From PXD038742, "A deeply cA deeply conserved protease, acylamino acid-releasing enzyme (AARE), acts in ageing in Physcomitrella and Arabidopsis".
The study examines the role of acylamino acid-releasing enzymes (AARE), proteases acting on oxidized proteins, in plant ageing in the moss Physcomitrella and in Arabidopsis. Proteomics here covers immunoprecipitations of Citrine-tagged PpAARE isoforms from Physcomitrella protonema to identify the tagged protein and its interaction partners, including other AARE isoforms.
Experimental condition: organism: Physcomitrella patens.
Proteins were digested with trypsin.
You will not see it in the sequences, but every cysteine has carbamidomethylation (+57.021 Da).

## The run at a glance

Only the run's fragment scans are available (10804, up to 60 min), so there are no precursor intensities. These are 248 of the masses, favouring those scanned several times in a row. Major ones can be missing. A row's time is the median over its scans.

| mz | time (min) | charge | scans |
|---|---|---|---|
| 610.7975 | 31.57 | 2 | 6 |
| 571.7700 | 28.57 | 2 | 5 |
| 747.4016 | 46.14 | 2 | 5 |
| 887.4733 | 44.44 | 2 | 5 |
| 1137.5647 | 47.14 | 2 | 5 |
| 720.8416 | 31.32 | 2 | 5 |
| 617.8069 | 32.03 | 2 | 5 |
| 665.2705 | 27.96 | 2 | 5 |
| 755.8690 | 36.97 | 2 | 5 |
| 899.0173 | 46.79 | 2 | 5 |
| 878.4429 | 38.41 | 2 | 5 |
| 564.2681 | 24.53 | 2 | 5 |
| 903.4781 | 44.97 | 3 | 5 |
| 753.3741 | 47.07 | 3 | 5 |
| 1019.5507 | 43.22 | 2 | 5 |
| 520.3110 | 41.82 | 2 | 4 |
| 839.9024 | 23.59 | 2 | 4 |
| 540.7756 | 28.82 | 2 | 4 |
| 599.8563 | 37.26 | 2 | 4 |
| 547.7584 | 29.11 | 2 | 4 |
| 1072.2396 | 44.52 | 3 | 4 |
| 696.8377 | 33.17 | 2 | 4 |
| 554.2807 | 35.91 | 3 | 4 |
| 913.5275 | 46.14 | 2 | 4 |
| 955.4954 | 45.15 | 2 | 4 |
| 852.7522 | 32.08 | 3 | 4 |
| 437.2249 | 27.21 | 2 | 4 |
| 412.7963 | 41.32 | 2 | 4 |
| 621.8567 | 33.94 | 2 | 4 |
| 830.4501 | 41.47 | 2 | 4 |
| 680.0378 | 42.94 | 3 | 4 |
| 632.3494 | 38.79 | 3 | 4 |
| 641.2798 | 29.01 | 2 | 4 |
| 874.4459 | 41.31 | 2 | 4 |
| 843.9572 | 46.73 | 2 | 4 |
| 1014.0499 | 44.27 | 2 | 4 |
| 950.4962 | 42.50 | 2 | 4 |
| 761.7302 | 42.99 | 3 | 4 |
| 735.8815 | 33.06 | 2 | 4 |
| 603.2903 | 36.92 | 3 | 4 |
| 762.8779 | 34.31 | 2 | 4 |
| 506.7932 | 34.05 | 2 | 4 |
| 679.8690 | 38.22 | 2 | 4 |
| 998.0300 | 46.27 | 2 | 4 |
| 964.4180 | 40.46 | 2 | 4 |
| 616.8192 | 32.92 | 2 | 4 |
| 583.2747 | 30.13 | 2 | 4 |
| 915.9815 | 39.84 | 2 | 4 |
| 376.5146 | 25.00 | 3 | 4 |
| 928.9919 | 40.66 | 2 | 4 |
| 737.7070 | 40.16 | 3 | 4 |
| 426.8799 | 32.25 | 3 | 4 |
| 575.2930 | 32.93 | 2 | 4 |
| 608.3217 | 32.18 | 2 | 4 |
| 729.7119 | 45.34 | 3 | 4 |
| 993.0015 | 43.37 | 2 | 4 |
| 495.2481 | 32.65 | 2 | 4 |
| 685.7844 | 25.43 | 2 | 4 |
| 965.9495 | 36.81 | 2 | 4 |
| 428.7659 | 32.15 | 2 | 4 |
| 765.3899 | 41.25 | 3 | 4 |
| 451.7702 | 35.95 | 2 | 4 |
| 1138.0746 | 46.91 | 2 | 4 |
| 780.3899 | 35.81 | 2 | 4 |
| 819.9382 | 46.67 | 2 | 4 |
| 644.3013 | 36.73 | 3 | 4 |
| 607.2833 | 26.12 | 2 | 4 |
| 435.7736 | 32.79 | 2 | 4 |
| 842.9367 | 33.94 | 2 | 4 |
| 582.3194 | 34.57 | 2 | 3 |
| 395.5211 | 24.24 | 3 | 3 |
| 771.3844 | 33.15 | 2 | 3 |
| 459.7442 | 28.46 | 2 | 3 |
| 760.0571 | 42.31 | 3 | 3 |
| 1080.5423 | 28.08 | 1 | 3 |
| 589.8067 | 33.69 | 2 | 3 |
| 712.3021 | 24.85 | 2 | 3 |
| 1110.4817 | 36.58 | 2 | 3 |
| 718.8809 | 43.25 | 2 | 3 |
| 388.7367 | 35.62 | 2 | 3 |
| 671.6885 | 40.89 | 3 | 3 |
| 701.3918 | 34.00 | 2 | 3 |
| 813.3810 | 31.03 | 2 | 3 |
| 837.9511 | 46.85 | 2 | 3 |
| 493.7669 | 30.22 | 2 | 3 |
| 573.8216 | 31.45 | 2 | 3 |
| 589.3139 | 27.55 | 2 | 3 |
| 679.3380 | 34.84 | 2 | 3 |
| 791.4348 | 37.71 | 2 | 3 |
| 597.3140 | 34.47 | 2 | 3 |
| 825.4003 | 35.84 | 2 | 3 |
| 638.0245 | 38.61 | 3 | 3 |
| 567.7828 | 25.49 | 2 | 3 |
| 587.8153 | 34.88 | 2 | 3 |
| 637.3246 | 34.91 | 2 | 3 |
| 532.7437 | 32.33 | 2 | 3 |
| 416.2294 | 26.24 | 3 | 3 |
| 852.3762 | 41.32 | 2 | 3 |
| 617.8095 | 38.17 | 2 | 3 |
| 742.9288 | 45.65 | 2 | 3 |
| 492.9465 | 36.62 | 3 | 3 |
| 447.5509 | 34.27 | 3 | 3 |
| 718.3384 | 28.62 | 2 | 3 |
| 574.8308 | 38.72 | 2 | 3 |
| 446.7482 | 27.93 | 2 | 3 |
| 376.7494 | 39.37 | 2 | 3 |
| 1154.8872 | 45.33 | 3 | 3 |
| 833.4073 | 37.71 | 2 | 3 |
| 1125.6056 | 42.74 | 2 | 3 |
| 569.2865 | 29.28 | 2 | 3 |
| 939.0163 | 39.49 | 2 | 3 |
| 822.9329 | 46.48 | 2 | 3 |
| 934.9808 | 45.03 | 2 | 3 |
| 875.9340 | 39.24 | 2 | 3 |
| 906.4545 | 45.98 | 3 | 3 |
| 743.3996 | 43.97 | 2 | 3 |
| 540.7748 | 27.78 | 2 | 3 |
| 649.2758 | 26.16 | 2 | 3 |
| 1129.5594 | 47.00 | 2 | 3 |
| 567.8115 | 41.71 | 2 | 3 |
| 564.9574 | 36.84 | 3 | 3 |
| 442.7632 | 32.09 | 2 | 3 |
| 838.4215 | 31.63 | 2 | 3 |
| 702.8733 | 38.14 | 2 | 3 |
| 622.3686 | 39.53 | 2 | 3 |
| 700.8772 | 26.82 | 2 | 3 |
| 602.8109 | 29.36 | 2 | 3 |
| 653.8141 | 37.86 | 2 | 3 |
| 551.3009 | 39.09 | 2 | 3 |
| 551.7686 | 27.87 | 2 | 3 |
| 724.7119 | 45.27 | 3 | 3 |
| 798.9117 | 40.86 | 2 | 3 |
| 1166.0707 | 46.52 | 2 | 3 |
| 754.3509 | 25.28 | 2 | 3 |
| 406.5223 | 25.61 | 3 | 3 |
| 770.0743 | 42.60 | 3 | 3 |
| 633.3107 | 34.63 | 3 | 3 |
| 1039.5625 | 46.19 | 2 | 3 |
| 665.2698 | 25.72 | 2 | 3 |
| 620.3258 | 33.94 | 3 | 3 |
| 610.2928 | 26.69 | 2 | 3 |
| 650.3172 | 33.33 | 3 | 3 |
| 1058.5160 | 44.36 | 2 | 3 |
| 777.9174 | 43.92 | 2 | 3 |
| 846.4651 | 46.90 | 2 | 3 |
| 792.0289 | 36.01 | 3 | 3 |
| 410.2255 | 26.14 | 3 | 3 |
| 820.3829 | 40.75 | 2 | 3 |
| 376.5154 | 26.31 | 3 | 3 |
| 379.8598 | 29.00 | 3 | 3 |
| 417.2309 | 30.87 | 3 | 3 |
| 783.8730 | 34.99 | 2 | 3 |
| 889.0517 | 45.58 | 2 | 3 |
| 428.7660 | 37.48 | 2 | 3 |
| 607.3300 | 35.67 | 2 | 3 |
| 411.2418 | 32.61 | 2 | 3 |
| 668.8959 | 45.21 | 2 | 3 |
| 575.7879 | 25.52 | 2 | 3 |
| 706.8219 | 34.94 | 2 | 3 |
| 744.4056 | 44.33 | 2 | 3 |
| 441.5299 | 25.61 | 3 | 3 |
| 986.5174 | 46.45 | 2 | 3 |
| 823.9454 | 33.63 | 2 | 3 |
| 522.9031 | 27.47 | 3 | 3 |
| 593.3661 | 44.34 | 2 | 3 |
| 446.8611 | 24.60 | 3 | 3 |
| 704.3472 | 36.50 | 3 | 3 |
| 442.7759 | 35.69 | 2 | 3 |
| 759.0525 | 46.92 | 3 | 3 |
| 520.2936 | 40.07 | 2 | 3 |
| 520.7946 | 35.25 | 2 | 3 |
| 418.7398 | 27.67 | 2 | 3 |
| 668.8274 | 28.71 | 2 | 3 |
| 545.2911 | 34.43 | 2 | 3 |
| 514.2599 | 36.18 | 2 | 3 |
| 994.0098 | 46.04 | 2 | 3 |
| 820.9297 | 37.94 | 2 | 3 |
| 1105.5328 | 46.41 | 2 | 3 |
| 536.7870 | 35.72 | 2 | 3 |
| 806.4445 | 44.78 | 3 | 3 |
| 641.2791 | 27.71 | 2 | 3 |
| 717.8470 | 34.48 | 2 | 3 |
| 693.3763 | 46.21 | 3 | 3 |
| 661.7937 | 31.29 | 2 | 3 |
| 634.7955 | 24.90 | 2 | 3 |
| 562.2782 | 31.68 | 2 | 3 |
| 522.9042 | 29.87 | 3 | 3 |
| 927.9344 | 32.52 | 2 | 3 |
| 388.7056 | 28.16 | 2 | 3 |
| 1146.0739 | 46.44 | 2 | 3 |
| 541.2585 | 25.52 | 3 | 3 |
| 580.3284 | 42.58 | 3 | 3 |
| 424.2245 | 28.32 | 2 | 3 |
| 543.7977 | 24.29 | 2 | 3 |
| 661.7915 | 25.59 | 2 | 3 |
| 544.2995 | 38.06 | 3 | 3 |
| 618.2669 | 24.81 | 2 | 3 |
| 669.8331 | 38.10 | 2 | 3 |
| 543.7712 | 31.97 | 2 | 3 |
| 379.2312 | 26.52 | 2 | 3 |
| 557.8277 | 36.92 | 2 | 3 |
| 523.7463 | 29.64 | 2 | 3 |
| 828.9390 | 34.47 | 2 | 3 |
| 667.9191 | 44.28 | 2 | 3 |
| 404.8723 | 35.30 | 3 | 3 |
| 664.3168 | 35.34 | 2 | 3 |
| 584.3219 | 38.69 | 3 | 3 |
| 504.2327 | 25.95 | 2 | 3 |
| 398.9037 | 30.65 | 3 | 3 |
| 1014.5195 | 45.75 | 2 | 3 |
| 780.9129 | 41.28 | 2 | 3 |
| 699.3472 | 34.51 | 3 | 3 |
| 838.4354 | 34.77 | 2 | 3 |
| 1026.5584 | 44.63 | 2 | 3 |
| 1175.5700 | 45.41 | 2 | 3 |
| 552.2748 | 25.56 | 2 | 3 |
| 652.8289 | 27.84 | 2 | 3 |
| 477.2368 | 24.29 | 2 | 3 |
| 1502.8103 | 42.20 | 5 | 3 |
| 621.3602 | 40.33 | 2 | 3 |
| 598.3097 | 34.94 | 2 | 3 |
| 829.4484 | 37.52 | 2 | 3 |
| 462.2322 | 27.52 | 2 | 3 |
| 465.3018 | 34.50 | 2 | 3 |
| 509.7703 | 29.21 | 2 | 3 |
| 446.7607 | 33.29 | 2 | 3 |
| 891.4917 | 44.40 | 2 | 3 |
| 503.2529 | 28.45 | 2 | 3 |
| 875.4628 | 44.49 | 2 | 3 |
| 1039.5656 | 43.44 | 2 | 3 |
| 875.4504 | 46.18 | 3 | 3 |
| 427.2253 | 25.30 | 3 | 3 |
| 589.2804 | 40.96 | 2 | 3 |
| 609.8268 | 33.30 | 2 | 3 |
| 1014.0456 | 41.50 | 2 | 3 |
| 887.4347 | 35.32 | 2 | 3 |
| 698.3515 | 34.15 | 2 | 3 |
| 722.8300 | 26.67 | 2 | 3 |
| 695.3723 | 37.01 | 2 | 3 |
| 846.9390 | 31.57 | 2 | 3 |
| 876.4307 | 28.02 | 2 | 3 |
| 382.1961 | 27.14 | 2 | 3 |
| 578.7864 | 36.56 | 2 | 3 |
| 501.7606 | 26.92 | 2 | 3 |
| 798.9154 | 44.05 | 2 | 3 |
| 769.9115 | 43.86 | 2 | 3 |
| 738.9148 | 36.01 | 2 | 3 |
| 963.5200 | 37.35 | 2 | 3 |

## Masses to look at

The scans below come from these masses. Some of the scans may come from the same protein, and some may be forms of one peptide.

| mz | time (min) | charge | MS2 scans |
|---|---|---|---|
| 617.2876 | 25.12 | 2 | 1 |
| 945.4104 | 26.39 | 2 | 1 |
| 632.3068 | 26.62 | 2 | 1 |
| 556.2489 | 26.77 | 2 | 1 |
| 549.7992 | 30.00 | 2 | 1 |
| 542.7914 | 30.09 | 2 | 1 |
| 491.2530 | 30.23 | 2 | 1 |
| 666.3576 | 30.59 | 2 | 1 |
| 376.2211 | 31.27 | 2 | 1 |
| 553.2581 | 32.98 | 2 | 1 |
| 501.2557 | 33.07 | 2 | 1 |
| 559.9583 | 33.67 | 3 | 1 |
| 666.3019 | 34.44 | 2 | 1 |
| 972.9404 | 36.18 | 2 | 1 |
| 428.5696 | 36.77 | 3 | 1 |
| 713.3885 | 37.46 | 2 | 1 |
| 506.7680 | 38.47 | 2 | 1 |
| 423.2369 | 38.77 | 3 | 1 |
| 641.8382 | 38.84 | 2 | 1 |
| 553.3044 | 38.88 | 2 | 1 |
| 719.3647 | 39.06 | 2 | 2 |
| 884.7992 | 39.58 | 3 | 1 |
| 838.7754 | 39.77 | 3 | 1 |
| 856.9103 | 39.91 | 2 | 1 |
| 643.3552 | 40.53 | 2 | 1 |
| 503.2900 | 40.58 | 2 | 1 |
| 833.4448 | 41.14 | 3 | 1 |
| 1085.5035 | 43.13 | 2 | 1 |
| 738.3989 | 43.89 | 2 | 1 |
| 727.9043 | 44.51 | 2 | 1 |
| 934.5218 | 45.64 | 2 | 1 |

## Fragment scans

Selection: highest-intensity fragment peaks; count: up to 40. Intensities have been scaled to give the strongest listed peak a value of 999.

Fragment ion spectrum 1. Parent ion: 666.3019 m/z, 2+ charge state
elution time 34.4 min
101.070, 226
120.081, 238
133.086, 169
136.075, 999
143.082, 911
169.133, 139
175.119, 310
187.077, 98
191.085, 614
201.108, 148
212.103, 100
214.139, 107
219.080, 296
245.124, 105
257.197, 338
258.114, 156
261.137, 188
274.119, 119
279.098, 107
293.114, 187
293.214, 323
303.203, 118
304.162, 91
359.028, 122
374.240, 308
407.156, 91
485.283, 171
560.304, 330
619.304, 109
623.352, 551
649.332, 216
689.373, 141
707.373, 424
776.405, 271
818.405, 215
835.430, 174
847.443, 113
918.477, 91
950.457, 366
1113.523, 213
Plausible peptides: {"SMYDQFGEAGVK": 0.99}
Marked peaks:
136.075: immonium Y
191.085: a(2)
707.373: y(7)
950.457: y(9)
560.304: y(6)
374.240: y(4)
219.080: b(2)
120.081: immonium F
101.070: immonium Q
818.405: y(8)-NH3
1113.523: y(10)
835.430: y(8)
303.203: y(3)
279.098: internal-YD
407.156: internal-YDQ

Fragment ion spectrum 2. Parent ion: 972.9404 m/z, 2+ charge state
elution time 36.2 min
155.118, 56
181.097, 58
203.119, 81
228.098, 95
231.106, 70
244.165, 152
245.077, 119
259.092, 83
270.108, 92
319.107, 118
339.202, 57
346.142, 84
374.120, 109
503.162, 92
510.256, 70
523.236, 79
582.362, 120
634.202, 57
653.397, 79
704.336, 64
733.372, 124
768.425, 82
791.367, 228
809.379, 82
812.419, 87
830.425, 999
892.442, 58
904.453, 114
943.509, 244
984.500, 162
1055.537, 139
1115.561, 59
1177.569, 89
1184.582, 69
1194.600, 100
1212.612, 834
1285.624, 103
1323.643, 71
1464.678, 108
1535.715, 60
Plausible peptides: {"VMDEEEPGDLPPLSDSSK": 0.90}
Marked peaks:
830.425: y(8)
1212.612: y(12)
943.509: y(9)
791.367: y(15)-H2O(2+)
733.372: y(7)
245.077: internal-DE
374.120: internal-DEE
1194.600: y(12)-H2O
503.162: internal-DEEE
270.108: internal-PGD
812.419: y(8)-H2O
346.142: b(3)
259.092: internal-EE
203.119: a(2)
523.236: y(5)
1323.643: y(13)-H2O
510.256: internal-PPLSD
1115.561: y(11)

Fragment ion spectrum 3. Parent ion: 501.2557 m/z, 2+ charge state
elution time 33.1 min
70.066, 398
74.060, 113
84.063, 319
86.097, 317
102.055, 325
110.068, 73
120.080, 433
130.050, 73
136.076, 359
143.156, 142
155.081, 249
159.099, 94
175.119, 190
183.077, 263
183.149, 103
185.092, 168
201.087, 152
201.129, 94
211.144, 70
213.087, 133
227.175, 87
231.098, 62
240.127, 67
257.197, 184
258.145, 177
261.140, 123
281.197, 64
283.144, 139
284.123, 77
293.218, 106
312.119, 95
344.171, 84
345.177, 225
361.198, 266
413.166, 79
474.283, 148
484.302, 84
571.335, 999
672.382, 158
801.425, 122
Plausible peptides: {"EAETPIWR": 0.99}
Marked peaks:
571.335: y(4)
70.066: immonium P
102.055: a(1)
86.097: immonium L/I
361.198: y(2)
183.077: b(2)-H2O
175.119: y(1)
672.382: y(5)
201.087: b(2)
474.283: y(3)
213.087: internal-ET-H2O
801.425: y(6)
74.060: immonium T
183.149: internal-PI-CO
312.119: b(3)-H2O
344.171: y(2)-NH3
413.166: b(4)-H2O
211.144: internal-PI
231.098: internal-ET

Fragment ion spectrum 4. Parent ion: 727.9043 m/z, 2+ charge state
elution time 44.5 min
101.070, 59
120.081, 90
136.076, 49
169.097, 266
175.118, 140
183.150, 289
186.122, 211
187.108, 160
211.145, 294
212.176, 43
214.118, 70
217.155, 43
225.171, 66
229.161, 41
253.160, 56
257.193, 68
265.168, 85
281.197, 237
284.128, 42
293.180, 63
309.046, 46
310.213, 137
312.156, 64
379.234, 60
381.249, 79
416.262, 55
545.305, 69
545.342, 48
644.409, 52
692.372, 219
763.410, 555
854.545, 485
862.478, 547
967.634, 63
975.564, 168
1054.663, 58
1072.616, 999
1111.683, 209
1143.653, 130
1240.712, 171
Plausible peptides: {"DVPAPLVAFEQLR": 0.99}
Marked peaks:
1072.616: y(9)
763.410: y(6)
862.478: y(7)
211.145: internal-PL
183.150: internal-PL-CO
169.097: internal-PA
692.372: y(5)
1240.712: y(11)
975.564: y(8)
187.108: a(2)
175.118: y(1)
310.213: internal-PLV
1143.653: y(10)
120.081: immonium F
381.249: internal-APLV
545.305: y(4)
312.156: b(3)
379.234: internal-PAPL
101.070: immonium Q
416.262: y(3)
Probably mixed in: NVQGSLPIVGLLSR, charge 2, m/z 726.93; its peaks: b(2) 214.118, y(5) 545.342, y(6) 644.409, y(8) 854.545, y(9) 967.634, y(10) 1054.663, y(11) 1111.683

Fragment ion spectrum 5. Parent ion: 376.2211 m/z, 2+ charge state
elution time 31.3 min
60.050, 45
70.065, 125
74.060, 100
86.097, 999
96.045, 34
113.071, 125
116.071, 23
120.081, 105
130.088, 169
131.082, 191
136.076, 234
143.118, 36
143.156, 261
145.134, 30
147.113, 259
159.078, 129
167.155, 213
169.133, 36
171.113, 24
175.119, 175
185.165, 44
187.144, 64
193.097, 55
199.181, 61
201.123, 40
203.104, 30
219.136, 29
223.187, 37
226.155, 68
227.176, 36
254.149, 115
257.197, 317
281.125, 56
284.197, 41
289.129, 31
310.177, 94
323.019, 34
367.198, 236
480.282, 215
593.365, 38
Plausible peptides: {"GTILGYK": 0.99}
Marked peaks:
86.097: immonium L/I
147.113: y(1)
367.198: y(3)
136.076: immonium Y
480.282: y(4)
131.082: a(2)
130.088: y(1)-NH3
159.078: b(2)
254.149: b(3)-H2O
74.060: immonium T
310.177: y(2)
199.181: internal-IL-CO
284.197: internal-ILG
593.365: y(5)
227.176: internal-IL
143.118: internal-LG-CO
171.113: internal-LG

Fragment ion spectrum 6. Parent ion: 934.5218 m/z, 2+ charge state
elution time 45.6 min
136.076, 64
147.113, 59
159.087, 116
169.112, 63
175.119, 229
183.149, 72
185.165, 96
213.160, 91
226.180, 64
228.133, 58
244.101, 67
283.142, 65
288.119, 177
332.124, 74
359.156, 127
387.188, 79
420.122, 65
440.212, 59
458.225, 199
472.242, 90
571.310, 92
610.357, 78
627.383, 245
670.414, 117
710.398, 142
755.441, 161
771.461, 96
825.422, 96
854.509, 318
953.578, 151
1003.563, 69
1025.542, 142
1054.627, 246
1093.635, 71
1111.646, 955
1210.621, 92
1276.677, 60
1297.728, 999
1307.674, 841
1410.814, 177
Plausible peptides: {"AVTDALWGTVVQPLLER": 0.99}
Marked peaks:
1297.728: y(11)
1111.646: y(10)
854.509: y(7)
1054.627: y(9)
627.383: y(5)
175.119: y(1)
458.225: b(5)
288.119: internal-TDA
1410.814: y(12)
755.441: y(6)
953.578: y(8)
571.310: b(6)
387.188: b(4)
610.357: y(5)-NH3
1093.635: y(10)-H2O
440.212: b(5)-H2O
228.133: internal-VQ
Probably mixed in: LVDSFPGQSIDFFGALR, charge 2, m/z 934.98; its peaks: b(2) 213.160, y(6) 710.398, y(7) 825.422, y(9) 1025.542, y(11) 1210.621, y(12) 1307.674

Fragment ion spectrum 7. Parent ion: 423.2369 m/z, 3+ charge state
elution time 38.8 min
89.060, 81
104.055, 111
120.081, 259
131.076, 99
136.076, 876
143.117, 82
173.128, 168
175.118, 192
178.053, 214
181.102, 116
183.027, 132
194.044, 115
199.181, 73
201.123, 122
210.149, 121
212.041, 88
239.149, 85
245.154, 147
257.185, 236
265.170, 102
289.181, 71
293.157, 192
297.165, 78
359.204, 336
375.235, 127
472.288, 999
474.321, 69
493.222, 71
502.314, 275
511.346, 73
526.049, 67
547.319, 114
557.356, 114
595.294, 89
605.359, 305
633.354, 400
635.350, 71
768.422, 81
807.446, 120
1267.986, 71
Plausible peptides: {"VRVFMYPSRI": 0.90}
Marked peaks:
472.288: y(4)
136.076: immonium Y
633.354: b(5)
605.359: a(5)
502.314: b(4)
120.081: b(2)-NH3(2+)
375.235: y(3)
104.055: immonium M
239.149: b(2)-NH3
635.350: y(5)
474.321: a(4)

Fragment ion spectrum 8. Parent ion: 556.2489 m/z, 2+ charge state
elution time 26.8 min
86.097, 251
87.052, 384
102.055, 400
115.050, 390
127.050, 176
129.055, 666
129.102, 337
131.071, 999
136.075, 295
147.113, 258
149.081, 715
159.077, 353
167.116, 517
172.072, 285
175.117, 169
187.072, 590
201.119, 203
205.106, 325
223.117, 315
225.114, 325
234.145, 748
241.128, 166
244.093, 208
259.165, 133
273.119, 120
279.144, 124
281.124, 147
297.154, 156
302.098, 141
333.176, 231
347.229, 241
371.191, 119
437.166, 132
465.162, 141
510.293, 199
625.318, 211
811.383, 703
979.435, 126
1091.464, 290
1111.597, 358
Plausible peptides: {"GGGEGEDYISK": 0.99}
Marked peaks:
234.145: y(2)
811.383: y(7)
102.055: immonium E
115.050: b(2)
129.102: y(1)-H2O
136.075: immonium Y
172.072: b(3)
147.113: y(1)
86.097: immonium L/I
347.229: y(3)
625.318: y(5)
244.093: internal-GGE
510.293: y(4)
302.098: internal-GED
465.162: internal-GEDY
979.435: y(9)-H2O

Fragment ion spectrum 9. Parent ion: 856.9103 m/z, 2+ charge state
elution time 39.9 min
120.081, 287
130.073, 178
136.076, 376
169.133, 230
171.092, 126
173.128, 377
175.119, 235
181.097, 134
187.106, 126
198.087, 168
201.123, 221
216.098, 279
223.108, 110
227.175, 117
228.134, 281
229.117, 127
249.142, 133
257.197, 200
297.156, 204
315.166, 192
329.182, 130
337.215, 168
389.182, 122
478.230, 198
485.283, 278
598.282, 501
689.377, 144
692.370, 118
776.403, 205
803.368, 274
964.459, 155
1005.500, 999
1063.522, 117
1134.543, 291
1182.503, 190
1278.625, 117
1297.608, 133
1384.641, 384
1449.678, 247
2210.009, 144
Plausible peptides: no peptide assigned

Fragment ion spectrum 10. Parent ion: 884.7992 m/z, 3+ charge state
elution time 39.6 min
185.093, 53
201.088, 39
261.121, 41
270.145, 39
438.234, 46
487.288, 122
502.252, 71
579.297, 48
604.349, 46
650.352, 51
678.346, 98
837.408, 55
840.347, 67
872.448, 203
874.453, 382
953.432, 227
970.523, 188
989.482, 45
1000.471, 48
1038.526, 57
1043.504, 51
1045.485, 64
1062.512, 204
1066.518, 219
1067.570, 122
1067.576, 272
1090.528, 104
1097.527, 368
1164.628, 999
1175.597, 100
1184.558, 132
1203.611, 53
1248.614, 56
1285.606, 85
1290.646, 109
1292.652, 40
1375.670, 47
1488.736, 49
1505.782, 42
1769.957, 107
Plausible peptides: {"QYVKEDAVELAEIPPPTEGVPATAK": 0.90}
Marked peaks:
1164.628: y(12)
1067.576: y(11)
1062.512: b(9)
970.523: y(10)
487.288: y(5)
1175.597: b(10)
1045.485: b(9)-NH3
579.297: b(10)-H2O(2+)
1375.670: b(12)
270.145: internal-PAT
201.088: internal-AE
Probably mixed in: TTNVHGDDLIVTTTSPYEQAAFGSK, charge 3, m/z 884.76; its peaks: y(4) 438.234, y(8) 837.408, b(8) 840.347, b(9) 953.432, y(9) 1000.471, b(10) 1066.518, y(10) 1097.527, y(11) 1184.558, y(12) 1285.606

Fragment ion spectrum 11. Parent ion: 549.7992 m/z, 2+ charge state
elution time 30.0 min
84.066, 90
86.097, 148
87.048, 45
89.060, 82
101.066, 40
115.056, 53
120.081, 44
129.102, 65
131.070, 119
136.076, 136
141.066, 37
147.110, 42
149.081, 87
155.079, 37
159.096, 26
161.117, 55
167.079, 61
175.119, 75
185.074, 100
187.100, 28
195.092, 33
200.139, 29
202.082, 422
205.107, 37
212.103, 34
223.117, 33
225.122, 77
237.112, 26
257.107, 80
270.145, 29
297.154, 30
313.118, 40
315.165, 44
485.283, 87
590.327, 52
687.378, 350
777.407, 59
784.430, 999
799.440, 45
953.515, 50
Plausible peptides: {"SNLPPSSLGAR": 0.99}
Marked peaks:
784.430: y(8)
202.082: b(2)
687.378: y(7)
86.097: immonium L/I
485.283: y(5)-H2O
175.119: y(1)
590.327: y(6)
315.165: b(3)
297.154: b(3)-H2O

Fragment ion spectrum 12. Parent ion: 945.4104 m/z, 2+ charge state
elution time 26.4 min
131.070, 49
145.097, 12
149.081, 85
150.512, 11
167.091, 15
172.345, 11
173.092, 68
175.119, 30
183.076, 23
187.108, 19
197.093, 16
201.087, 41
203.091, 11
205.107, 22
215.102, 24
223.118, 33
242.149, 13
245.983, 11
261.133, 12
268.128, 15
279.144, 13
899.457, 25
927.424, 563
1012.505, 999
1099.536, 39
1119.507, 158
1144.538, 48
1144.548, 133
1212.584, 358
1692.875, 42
Plausible peptides: none found

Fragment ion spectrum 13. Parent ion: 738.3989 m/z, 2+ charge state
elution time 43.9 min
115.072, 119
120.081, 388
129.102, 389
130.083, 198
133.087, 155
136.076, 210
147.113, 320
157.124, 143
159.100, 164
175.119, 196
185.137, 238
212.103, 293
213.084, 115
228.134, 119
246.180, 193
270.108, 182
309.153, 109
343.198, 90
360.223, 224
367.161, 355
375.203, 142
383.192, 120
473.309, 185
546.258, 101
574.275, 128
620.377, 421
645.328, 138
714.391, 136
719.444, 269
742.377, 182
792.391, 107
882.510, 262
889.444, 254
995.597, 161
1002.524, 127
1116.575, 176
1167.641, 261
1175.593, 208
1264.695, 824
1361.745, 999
Plausible peptides: {"GGPPGDLYVFLNVK": 0.98}
Marked peaks:
1361.745: y(12)
1264.695: y(11)
620.377: y(5)
129.102: y(1)-H2O
120.081: immonium F
367.161: internal-PPGD
147.113: y(1)
212.103: b(3)
719.444: y(6)
882.510: y(7)
1167.641: y(10)
360.223: y(3)
136.076: immonium Y
246.180: y(2)
473.309: y(4)
270.108: internal-PGD
1116.575: b(11)
995.597: y(8)
375.203: internal-FLN
645.328: internal-PGDLYV
383.192: internal-PGDL
228.134: internal-LN
309.153: b(4)
546.258: internal-PGDLY
343.198: y(3)-NH3

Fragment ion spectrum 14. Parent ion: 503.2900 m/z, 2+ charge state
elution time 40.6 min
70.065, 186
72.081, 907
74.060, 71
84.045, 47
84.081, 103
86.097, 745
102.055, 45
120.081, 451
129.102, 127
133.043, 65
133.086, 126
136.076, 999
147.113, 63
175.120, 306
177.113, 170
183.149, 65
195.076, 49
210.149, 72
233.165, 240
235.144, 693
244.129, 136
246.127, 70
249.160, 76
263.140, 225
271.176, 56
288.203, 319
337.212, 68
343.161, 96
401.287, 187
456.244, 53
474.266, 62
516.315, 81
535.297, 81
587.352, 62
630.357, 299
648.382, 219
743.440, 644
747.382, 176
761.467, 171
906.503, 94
Plausible peptides: {"VYLNDLLR": 0.99}
Marked peaks:
136.076: immonium Y
72.081: immonium V
86.097: immonium L/I
235.144: a(2)
743.440: y(6)
288.203: y(2)
175.120: y(1)
630.357: y(5)
263.140: b(2)
401.287: y(3)
343.161: internal-LND
906.503: y(7)
516.315: y(4)
271.176: y(2)-NH3
456.244: internal-LNDL

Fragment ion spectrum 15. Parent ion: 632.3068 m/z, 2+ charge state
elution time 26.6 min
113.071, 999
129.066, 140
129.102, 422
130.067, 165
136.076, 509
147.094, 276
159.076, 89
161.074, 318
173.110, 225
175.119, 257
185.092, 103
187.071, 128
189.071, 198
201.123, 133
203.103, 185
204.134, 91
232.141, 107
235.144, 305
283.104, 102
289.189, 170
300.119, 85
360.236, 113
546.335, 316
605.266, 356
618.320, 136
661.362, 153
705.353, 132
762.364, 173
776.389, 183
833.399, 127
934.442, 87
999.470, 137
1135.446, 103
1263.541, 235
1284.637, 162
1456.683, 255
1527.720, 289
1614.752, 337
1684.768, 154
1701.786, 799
Plausible peptides: {"LSETADAAESAAK": 0.90}
Marked peaks:
129.102: y(1)-H2O
762.364: y(8)
289.189: y(3)
201.123: b(2)
833.399: y(9)
934.442: y(10)

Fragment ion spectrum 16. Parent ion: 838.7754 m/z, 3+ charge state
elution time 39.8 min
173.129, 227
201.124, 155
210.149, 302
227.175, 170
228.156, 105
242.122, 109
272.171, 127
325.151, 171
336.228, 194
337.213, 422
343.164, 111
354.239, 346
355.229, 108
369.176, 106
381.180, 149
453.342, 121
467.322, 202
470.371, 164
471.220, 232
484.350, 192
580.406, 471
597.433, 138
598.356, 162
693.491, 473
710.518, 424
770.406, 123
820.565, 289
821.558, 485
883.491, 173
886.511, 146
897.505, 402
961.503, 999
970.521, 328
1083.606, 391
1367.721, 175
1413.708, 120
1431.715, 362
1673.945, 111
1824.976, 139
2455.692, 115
Plausible peptides: {"TVEGVKDLQIPSGTQPGDVLVM(ox)SK": 0.60, "something unlisted": 0.40}
Marked peaks:
961.503: y(9)
897.505: y(9)-CH4SO
1083.606: b(10)
1431.715: y(14)
970.521: b(9)
471.220: internal-PSGTQ
173.129: a(2)
1367.721: y(14)-CH4SO
201.124: b(2)
381.180: y(3)
1413.708: y(14)-H2O
343.164: internal-PSGT
369.176: b(4)-H2O

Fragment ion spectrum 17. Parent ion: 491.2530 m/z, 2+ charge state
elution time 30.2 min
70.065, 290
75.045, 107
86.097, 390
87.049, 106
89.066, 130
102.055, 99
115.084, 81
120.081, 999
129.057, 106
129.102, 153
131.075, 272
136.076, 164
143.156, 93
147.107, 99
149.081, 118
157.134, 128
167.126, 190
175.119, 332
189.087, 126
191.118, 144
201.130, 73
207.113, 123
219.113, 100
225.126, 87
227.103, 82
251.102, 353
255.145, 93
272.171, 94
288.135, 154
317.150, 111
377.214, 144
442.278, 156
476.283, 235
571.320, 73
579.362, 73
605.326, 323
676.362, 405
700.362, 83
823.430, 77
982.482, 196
Plausible peptides: {"ASFAEVTTR": 0.99}
Marked peaks:
120.081: immonium F
676.362: y(6)
175.119: y(1)
605.326: y(5)
476.283: y(4)
288.135: b(3)-H2O
377.214: y(3)
102.055: immonium E
823.430: y(7)

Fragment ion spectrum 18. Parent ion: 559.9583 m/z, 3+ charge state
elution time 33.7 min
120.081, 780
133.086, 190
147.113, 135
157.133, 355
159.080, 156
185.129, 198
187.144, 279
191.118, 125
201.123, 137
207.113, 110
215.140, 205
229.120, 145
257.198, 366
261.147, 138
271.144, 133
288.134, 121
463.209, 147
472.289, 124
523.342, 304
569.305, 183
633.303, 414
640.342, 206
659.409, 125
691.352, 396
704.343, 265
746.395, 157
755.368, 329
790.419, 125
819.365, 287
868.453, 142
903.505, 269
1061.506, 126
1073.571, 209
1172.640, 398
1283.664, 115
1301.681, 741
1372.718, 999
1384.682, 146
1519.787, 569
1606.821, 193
Against scan 17, the neutral mass is about 696.36 Da heavier. Shifted by that mass: scan 17's y(3) to 1073.571 (y(9) here), y(4) to 1172.640 (y(10) here), y(5) to 1301.681 (y(11) here), y(6) to 1372.718 (y(12) here), y(7) to 1519.787 (y(13) here).
Plausible peptides: {"ASFAEVTTRNELPSR": 0.80, "something unlisted": 0.20}
Marked peaks:
1372.718: y(12)
120.081: immonium F
1301.681: y(11)
1519.787: y(13)
1172.640: y(10)
1073.571: y(9)
1606.821: y(14)
229.120: internal-EV
201.123: internal-VT
472.289: y(4)
288.134: b(3)-H2O
1283.664: y(11)-H2O

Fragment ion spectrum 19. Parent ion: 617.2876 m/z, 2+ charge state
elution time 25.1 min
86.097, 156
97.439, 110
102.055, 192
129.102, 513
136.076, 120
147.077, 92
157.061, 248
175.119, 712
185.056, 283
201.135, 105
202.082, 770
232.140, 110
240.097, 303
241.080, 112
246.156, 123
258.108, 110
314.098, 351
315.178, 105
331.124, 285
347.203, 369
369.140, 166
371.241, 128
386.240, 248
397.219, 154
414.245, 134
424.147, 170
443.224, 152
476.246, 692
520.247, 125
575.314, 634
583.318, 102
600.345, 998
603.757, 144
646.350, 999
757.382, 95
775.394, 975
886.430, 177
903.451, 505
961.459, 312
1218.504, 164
Plausible peptides: {"SNEQEAVETAR": 0.99}
Marked peaks:
646.350: y(6)
775.394: y(7)
202.082: b(2)
175.119: y(1)
476.246: y(4)
575.314: y(5)
903.451: y(8)
347.203: y(3)
314.098: b(3)-NH3
240.097: internal-EQ-H2O
331.124: b(3)
185.056: b(2)-NH3
102.055: immonium E
886.430: y(8)-NH3
443.224: y(8)-H2O(2+)
246.156: y(2)
258.108: internal-EQ
757.382: y(7)-H2O

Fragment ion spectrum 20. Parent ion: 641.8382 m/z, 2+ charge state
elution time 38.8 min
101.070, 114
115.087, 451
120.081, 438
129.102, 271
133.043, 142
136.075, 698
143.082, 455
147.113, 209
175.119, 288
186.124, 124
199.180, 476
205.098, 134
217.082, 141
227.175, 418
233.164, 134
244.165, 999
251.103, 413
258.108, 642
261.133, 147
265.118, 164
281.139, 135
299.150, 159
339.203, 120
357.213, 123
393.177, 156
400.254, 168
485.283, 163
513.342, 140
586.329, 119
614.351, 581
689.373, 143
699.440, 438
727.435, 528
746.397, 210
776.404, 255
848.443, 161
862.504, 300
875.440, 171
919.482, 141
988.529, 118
Plausible peptides: {"AADYYSVLGVPK": 0.99}
Marked peaks:
244.165: y(2)
136.075: immonium Y
258.108: b(3)
143.082: b(2)
115.087: a(2)
699.440: y(7)
251.103: internal-YS
862.504: y(8)
129.102: y(1)-H2O
147.113: y(1)
400.254: y(4)
513.342: y(5)
357.213: internal-SVLG

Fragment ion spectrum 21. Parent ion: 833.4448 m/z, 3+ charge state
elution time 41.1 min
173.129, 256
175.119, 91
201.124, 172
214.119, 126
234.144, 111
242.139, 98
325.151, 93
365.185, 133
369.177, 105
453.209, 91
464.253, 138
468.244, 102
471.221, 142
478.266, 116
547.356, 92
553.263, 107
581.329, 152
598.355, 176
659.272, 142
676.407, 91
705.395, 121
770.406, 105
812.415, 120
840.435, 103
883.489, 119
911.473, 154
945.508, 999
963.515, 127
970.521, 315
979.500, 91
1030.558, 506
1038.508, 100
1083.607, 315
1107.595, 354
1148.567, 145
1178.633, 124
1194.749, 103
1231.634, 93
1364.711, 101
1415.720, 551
Plausible peptides: {"TVEGVKDLQIPSGTQPGDVLVMSK": 0.90}
Marked peaks:
945.508: y(9)
1415.720: y(14)
970.521: b(9)
1083.607: b(10)
173.129: a(2)
201.124: b(2)
581.329: internal-PGDVLV
471.221: internal-PSGTQ
464.253: y(4)
365.185: y(3)
234.144: y(2)
369.177: b(4)-H2O
468.244: b(5)-H2O
1231.634: y(12)
676.407: y(6)

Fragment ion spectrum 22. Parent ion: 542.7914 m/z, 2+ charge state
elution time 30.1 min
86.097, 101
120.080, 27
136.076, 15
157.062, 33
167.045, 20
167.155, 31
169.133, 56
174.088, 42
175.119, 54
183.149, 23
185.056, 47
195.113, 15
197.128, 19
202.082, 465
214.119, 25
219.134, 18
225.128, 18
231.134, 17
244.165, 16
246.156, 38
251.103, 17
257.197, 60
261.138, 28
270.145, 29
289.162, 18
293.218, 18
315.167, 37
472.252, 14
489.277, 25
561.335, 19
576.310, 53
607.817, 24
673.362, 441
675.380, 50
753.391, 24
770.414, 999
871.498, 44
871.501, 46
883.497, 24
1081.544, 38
Plausible peptides: {"SNLPPSSLGGR": 0.99}
Marked peaks:
770.414: y(8)
202.082: b(2)
673.362: y(7)
86.097: immonium L/I
175.119: y(1)
576.310: y(6)
185.056: b(2)-NH3
174.088: a(2)
315.167: b(3)
489.277: y(5)
883.497: y(9)
753.391: y(8)-NH3
289.162: y(3)
195.113: internal-PP
472.252: y(5)-NH3

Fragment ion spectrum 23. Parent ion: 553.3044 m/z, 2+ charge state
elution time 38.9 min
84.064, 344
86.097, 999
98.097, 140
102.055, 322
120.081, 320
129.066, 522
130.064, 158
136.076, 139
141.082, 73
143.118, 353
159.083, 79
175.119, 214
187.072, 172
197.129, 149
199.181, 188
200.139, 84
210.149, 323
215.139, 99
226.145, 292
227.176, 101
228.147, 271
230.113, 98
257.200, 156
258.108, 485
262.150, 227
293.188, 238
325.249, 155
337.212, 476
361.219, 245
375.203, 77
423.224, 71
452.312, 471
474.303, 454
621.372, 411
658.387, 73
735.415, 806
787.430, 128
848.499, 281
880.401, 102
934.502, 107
Plausible peptides: {"AGEINFLVSR": 0.99}
Marked peaks:
86.097: immonium L/I
735.415: y(6)
129.066: b(2)
258.108: b(3)
474.303: y(4)
621.372: y(5)
102.055: immonium E
120.081: immonium F
848.499: y(7)
361.219: y(3)
262.150: y(2)
175.119: y(1)
187.072: internal-GE
230.113: a(3)
375.203: internal-INF

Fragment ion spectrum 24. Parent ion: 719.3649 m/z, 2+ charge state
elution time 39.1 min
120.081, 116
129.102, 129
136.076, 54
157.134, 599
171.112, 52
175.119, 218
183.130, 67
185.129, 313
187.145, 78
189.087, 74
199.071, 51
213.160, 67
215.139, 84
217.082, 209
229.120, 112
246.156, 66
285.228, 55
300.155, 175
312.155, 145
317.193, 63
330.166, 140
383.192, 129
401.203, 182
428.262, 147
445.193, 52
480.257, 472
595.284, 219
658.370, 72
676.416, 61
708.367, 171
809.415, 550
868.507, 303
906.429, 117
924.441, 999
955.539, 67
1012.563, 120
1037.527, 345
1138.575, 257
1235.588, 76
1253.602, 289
Plausible peptides: {"ALDTLDTLDYAAR": 0.99}
Marked peaks:
924.441: y(8)
157.134: a(2)
809.415: y(7)
480.257: y(4)
1037.527: y(9)
185.129: b(2)
1253.602: y(11)
1138.575: y(10)
595.284: y(5)
175.119: y(1)
217.082: internal-DT
401.203: b(4)
300.155: b(3)
708.367: y(6)
312.155: internal-LDT-H2O
330.166: internal-LDT
383.192: b(4)-H2O
906.429: y(8)-H2O
229.120: internal-LD
215.139: internal-TL
187.145: internal-TL-CO
1235.588: y(11)-H2O
189.087: internal-DT-CO
246.156: y(2)
317.193: y(3)
136.076: immonium Y
445.193: internal-DTLD
199.071: internal-DT-H2O

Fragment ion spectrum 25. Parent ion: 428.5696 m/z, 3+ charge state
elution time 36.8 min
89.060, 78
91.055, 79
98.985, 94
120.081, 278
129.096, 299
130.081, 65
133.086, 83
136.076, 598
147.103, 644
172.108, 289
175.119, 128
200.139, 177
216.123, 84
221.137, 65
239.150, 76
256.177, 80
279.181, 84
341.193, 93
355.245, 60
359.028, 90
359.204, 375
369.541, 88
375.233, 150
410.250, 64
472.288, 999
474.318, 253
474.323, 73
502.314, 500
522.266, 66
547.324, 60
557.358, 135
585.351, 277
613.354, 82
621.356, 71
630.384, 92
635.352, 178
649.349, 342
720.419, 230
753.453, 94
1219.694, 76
Compared with scan 7, this peptide measures about 16.00 Da heavier. Recurring here: that scan's b(4), y(3), y(4) and y(5). Shifted by that mass: that scan's b(5) to 649.349.
Plausible peptides: {"VRVFM(ox)YPSRI": 0.99}
Marked peaks:
472.288: y(4)
136.076: immonium Y
502.314: b(4)
649.349: b(5)
120.081: b(2)-NH3(2+)
585.351: b(5)-CH4SO
474.318: a(4)
635.352: y(5)
375.233: y(3)
341.193: internal-PSR
256.177: b(2)
239.150: b(2)-NH3
621.356: a(5)
355.245: b(3)

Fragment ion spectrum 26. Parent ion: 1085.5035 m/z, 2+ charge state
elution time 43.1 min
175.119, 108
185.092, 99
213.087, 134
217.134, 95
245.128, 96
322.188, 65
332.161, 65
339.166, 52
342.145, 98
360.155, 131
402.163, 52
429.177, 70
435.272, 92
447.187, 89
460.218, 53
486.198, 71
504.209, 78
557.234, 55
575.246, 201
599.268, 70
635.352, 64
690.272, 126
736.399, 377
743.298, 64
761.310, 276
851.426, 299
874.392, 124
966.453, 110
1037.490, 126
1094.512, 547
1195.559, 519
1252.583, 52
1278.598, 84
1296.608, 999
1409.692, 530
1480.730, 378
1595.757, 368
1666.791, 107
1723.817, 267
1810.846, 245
Plausible peptides: {"DPFSGADALTTGADDTAEIFR": 0.99}
Marked peaks:
1296.608: y(12)
1094.512: y(10)
1409.692: y(13)
1195.559: y(11)
1480.730: y(14)
736.399: y(6)
1595.757: y(15)
851.426: y(7)
761.310: b(8)
1723.817: y(17)
1810.846: y(18)
575.246: b(6)
213.087: b(2)
360.155: b(3)
1037.490: y(9)
690.272: b(7)
874.392: b(9)
966.453: y(8)
175.119: y(1)
1666.791: y(16)
185.092: a(2)
342.145: b(3)-H2O
245.128: internal-PF
217.134: internal-PF-CO
435.272: y(3)
447.187: b(4)
1278.598: y(12)-H2O
504.209: b(5)
486.198: b(5)-H2O
429.177: b(4)-H2O
322.188: y(2)
332.161: a(3)
635.352: y(5)
743.298: b(8)-H2O
557.234: b(6)-H2O
460.218: internal-PFSGA

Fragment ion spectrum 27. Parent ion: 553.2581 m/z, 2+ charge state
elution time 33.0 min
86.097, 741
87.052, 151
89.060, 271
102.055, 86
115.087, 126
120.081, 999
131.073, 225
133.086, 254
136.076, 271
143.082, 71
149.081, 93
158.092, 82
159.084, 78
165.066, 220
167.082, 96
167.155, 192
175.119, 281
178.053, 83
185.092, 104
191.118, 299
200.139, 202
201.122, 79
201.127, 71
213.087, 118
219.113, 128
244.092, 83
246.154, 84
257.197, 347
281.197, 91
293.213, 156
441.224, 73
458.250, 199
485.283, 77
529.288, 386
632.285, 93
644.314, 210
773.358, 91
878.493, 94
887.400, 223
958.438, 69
Plausible peptides: {"FANEDAPWR": 0.99}
Marked peaks:
120.081: immonium F
529.288: y(4)
191.118: a(2)
175.119: y(1)
887.400: y(7)
644.314: y(5)
458.250: y(3)
219.113: b(2)
773.358: y(6)
102.055: immonium E
244.092: internal-NE
158.092: y(1)-NH3
441.224: y(3)-NH3
958.438: y(8)

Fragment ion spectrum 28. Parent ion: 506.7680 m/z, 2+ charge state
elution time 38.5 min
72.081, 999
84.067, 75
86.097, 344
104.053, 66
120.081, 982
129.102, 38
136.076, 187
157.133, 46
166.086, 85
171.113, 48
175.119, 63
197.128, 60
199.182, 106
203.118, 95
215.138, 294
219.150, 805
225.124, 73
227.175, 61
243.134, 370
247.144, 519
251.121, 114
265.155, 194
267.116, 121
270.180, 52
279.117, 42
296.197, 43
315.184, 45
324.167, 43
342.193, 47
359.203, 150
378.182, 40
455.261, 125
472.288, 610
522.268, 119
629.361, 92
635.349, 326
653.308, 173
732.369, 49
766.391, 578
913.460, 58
Compared with scan 7, this peptide measures about 255.17 Da lighter. The peaks in common include that scan's y(4) and y(5). Shifted by that mass: scan 7's b(4) to 247.144 (b(2) here), b(5) to 378.182 (b(3) here).
Plausible peptides: {"VFMYPSRI": 0.75, "something unlisted": 0.25}
Marked peaks:
72.081: immonium V
120.081: immonium F
219.150: a(2)
472.288: y(4)
766.391: y(6)
247.144: b(2)
86.097: immonium L/I
635.349: y(5)
136.076: immonium Y
455.261: y(4)-NH3
251.121: internal-FM-CO
104.053: immonium M
913.460: y(7)
279.117: internal-FM
378.182: b(3)

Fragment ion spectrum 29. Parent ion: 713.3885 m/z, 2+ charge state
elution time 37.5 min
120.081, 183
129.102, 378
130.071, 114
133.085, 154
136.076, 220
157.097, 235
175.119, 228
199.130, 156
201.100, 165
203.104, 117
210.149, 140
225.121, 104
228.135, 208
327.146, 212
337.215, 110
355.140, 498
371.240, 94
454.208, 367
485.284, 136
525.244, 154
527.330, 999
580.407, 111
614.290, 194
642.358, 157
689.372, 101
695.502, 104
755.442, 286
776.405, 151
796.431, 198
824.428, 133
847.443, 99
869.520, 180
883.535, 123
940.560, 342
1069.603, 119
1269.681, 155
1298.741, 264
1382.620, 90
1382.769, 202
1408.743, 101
Plausible peptides: no confident match

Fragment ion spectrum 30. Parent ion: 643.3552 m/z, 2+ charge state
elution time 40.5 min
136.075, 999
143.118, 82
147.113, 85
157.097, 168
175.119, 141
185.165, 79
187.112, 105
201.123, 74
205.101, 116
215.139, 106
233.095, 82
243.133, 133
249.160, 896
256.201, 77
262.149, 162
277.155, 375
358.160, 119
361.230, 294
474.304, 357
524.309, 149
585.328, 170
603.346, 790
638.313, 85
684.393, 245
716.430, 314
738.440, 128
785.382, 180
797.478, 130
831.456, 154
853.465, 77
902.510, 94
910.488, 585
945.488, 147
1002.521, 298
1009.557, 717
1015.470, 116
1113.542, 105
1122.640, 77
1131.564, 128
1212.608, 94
Plausible peptides: {"YLVGDTLYTLK": 0.99}
Marked peaks:
136.075: immonium Y
249.160: a(2)
1009.557: y(9)
910.488: y(8)
277.155: b(2)
157.097: internal-VG
524.309: y(4)
738.440: y(6)
215.139: internal-TL
147.113: y(1)
1122.640: y(10)
853.465: y(7)
Probably mixed in: VKDELVLEGNDIELVSR, charge 3, m/z 643.35; its peaks: y(1) 175.119, y(2) 262.149, y(4) 474.304, b(5) 585.328, y(5) 603.346, b(6) 684.393, y(6) 716.430, b(7) 797.478, y(7) 831.456, y(9) 1002.521, y(10) 1131.564, b(11) 1212.608

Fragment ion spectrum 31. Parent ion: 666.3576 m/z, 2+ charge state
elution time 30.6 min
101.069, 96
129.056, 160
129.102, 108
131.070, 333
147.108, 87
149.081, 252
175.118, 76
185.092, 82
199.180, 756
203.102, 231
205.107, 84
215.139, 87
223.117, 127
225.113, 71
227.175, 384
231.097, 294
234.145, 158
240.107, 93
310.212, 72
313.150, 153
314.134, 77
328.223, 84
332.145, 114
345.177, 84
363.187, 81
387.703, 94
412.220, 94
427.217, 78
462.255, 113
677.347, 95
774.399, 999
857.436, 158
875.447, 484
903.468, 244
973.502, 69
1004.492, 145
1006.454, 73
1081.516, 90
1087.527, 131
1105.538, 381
Plausible peptides: {"LLTETPSQVESK": 0.99}
Marked peaks:
774.399: y(7)
199.180: a(2)
875.447: y(8)
227.175: b(2)
1105.538: y(10)
231.097: internal-TE
203.102: internal-TE-CO
234.145: y(2)
857.436: y(8)-H2O
313.150: internal-PSQ
1004.492: y(9)
1087.527: y(10)-H2O
332.145: internal-TET
462.255: y(4)
129.102: y(1)-H2O
677.347: y(6)
387.703: y(7)(2+)
412.220: internal-PSQV
215.139: internal-LT
328.223: b(3)
345.177: y(3)-H2O
185.092: internal-PS
363.187: y(3)
314.134: internal-TET-H2O
310.212: b(3)-H2O

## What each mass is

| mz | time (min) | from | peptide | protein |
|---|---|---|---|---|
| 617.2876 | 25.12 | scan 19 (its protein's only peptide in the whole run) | SNEQEAVETAR | UBC core domain-containing protein (A0A7I4F5F0) (rests on one peptide) |
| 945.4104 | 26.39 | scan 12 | unassigned | - |
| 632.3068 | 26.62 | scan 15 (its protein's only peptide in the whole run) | LSETADAAESAAK | PH domain-containing protein (A0A2K1IJN6) (rests on one peptide) |
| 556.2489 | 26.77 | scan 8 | GGGEGEDYISK | AAA+ ATPase domain-containing protein (A0A2K1IMR7) |
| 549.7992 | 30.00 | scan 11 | SNLPPSSLGAR | a variant or close relative of Ribosomal protein L35Ae (A0A7I4DFM6) |
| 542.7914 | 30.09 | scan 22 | SNLPPSSLGGR | Ribosomal protein L35Ae (A0A7I4DFM6) |
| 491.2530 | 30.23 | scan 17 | ASFAEVTTR | AAA+ ATPase domain-containing protein (A0A2K1IMR7) |
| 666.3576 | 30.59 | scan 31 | LLTETPSQVESK | AAA+ ATPase domain-containing protein (A0A2K1IMR7) |
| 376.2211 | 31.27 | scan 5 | GTILGYK | Ribosomal protein L35Ae (A0A7I4DFM6) |
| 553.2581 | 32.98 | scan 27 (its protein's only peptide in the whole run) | FANEDAPWR | Uncharacterized protein (A0A2K1L3T6) (rests on one peptide) |
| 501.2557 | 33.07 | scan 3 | EAETPIWR | AAA+ ATPase domain-containing protein (A0A2K1IMR7) |
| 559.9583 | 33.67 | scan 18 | ASFAEVTTRNELPSR (uncertain) | AAA+ ATPase domain-containing protein (A0A2K1IMR7), if the peptide is right |
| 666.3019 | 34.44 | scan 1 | SMYDQFGEAGVK | Uncharacterized protein (A0A2K1IP88) |
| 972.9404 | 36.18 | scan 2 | VMDEEEPGDLPPLSDSSK | AAA+ ATPase domain-containing protein (A0A2K1IMR7) |
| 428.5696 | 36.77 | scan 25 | VRVFM(ox)YPSRI | Ribosomal protein L35Ae (A0A7I4DFM6) |
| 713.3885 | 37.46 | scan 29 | unassigned | - |
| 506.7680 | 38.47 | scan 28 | VFMYPSRI (uncertain) | Ribosomal protein L35Ae (A0A7I4DFM6), if the peptide is right |
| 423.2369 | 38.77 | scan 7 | VRVFMYPSRI | Ribosomal protein L35Ae (A0A7I4DFM6) |
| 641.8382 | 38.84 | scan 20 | AADYYSVLGVPK | Uncharacterized protein (A0A2K1IP88) |
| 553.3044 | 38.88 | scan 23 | AGEINFLVSR | AAA+ ATPase domain-containing protein (A0A2K1IMR7) |
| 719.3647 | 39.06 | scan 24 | ALDTLDTLDYAAR | Uncharacterized protein (A0A2K1KT03) |
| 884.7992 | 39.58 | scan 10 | QYVKEDAVELAEIPPPTEGVPATAK | AAA+ ATPase domain-containing protein (A0A2K1IMR7) |
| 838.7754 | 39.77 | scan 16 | TVEGVKDLQIPSGTQPGDVLVM(ox)SK (uncertain) | Uncharacterized protein (A0A2K1IP88), if the peptide is right |
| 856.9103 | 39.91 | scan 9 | unassigned | - |
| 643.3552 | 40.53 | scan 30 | YLVGDTLYTLK | AAA+ ATPase domain-containing protein (A0A2K1IMR7) |
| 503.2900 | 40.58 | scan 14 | VYLNDLLR | AAA+ ATPase domain-containing protein (A0A2K1IMR7) |
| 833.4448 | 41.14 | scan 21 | TVEGVKDLQIPSGTQPGDVLVMSK | Uncharacterized protein (A0A2K1IP88) |
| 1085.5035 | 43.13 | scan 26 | DPFSGADALTTGADDTAEIFR | AAA+ ATPase domain-containing protein (A0A2K1IMR7) |
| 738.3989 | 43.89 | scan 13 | GGPPGDLYVFLNVK | Uncharacterized protein (A0A2K1IP88) |
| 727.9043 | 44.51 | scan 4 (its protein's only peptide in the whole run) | DVPAPLVAFEQLR | RNA helicase (A0A7I4A1C1) (rests on one peptide) |
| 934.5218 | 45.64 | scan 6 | AVTDALWGTVVQPLLER | AAA+ ATPase domain-containing protein (A0A2K1IMR7) |

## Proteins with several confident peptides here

- Scans 1, 13, 20 and 21: 4 peptides of Uncharacterized protein (LOC112275213, A0A2K1IP88, Physcomitrium patens). These scans cover residues 133-144, 193-204, 385-398 and 431-454 of its 566 residues. Scan 16 may belong here too.
- Scans 2, 3, 6, 8, 10, 14, 17, 23, 26, 30 and 31: 11 peptides of AAA+ ATPase domain-containing protein (LOC112275073, A0A2K1IMR7, Physcomitrium patens). These scans cover residues 69-102, 106-130, 132-156, 165-172, 216-225, 939-965 and 975-995 of its 998 residues. Scan 18 may belong here too.
- Scans 5, 7, 11, 22 and 25: 4 peptides of Ribosomal protein L35Ae (LOC112280209, A0A7I4DFM6, Physcomitrium patens) or of its close relatives. Scan 28 may belong here too.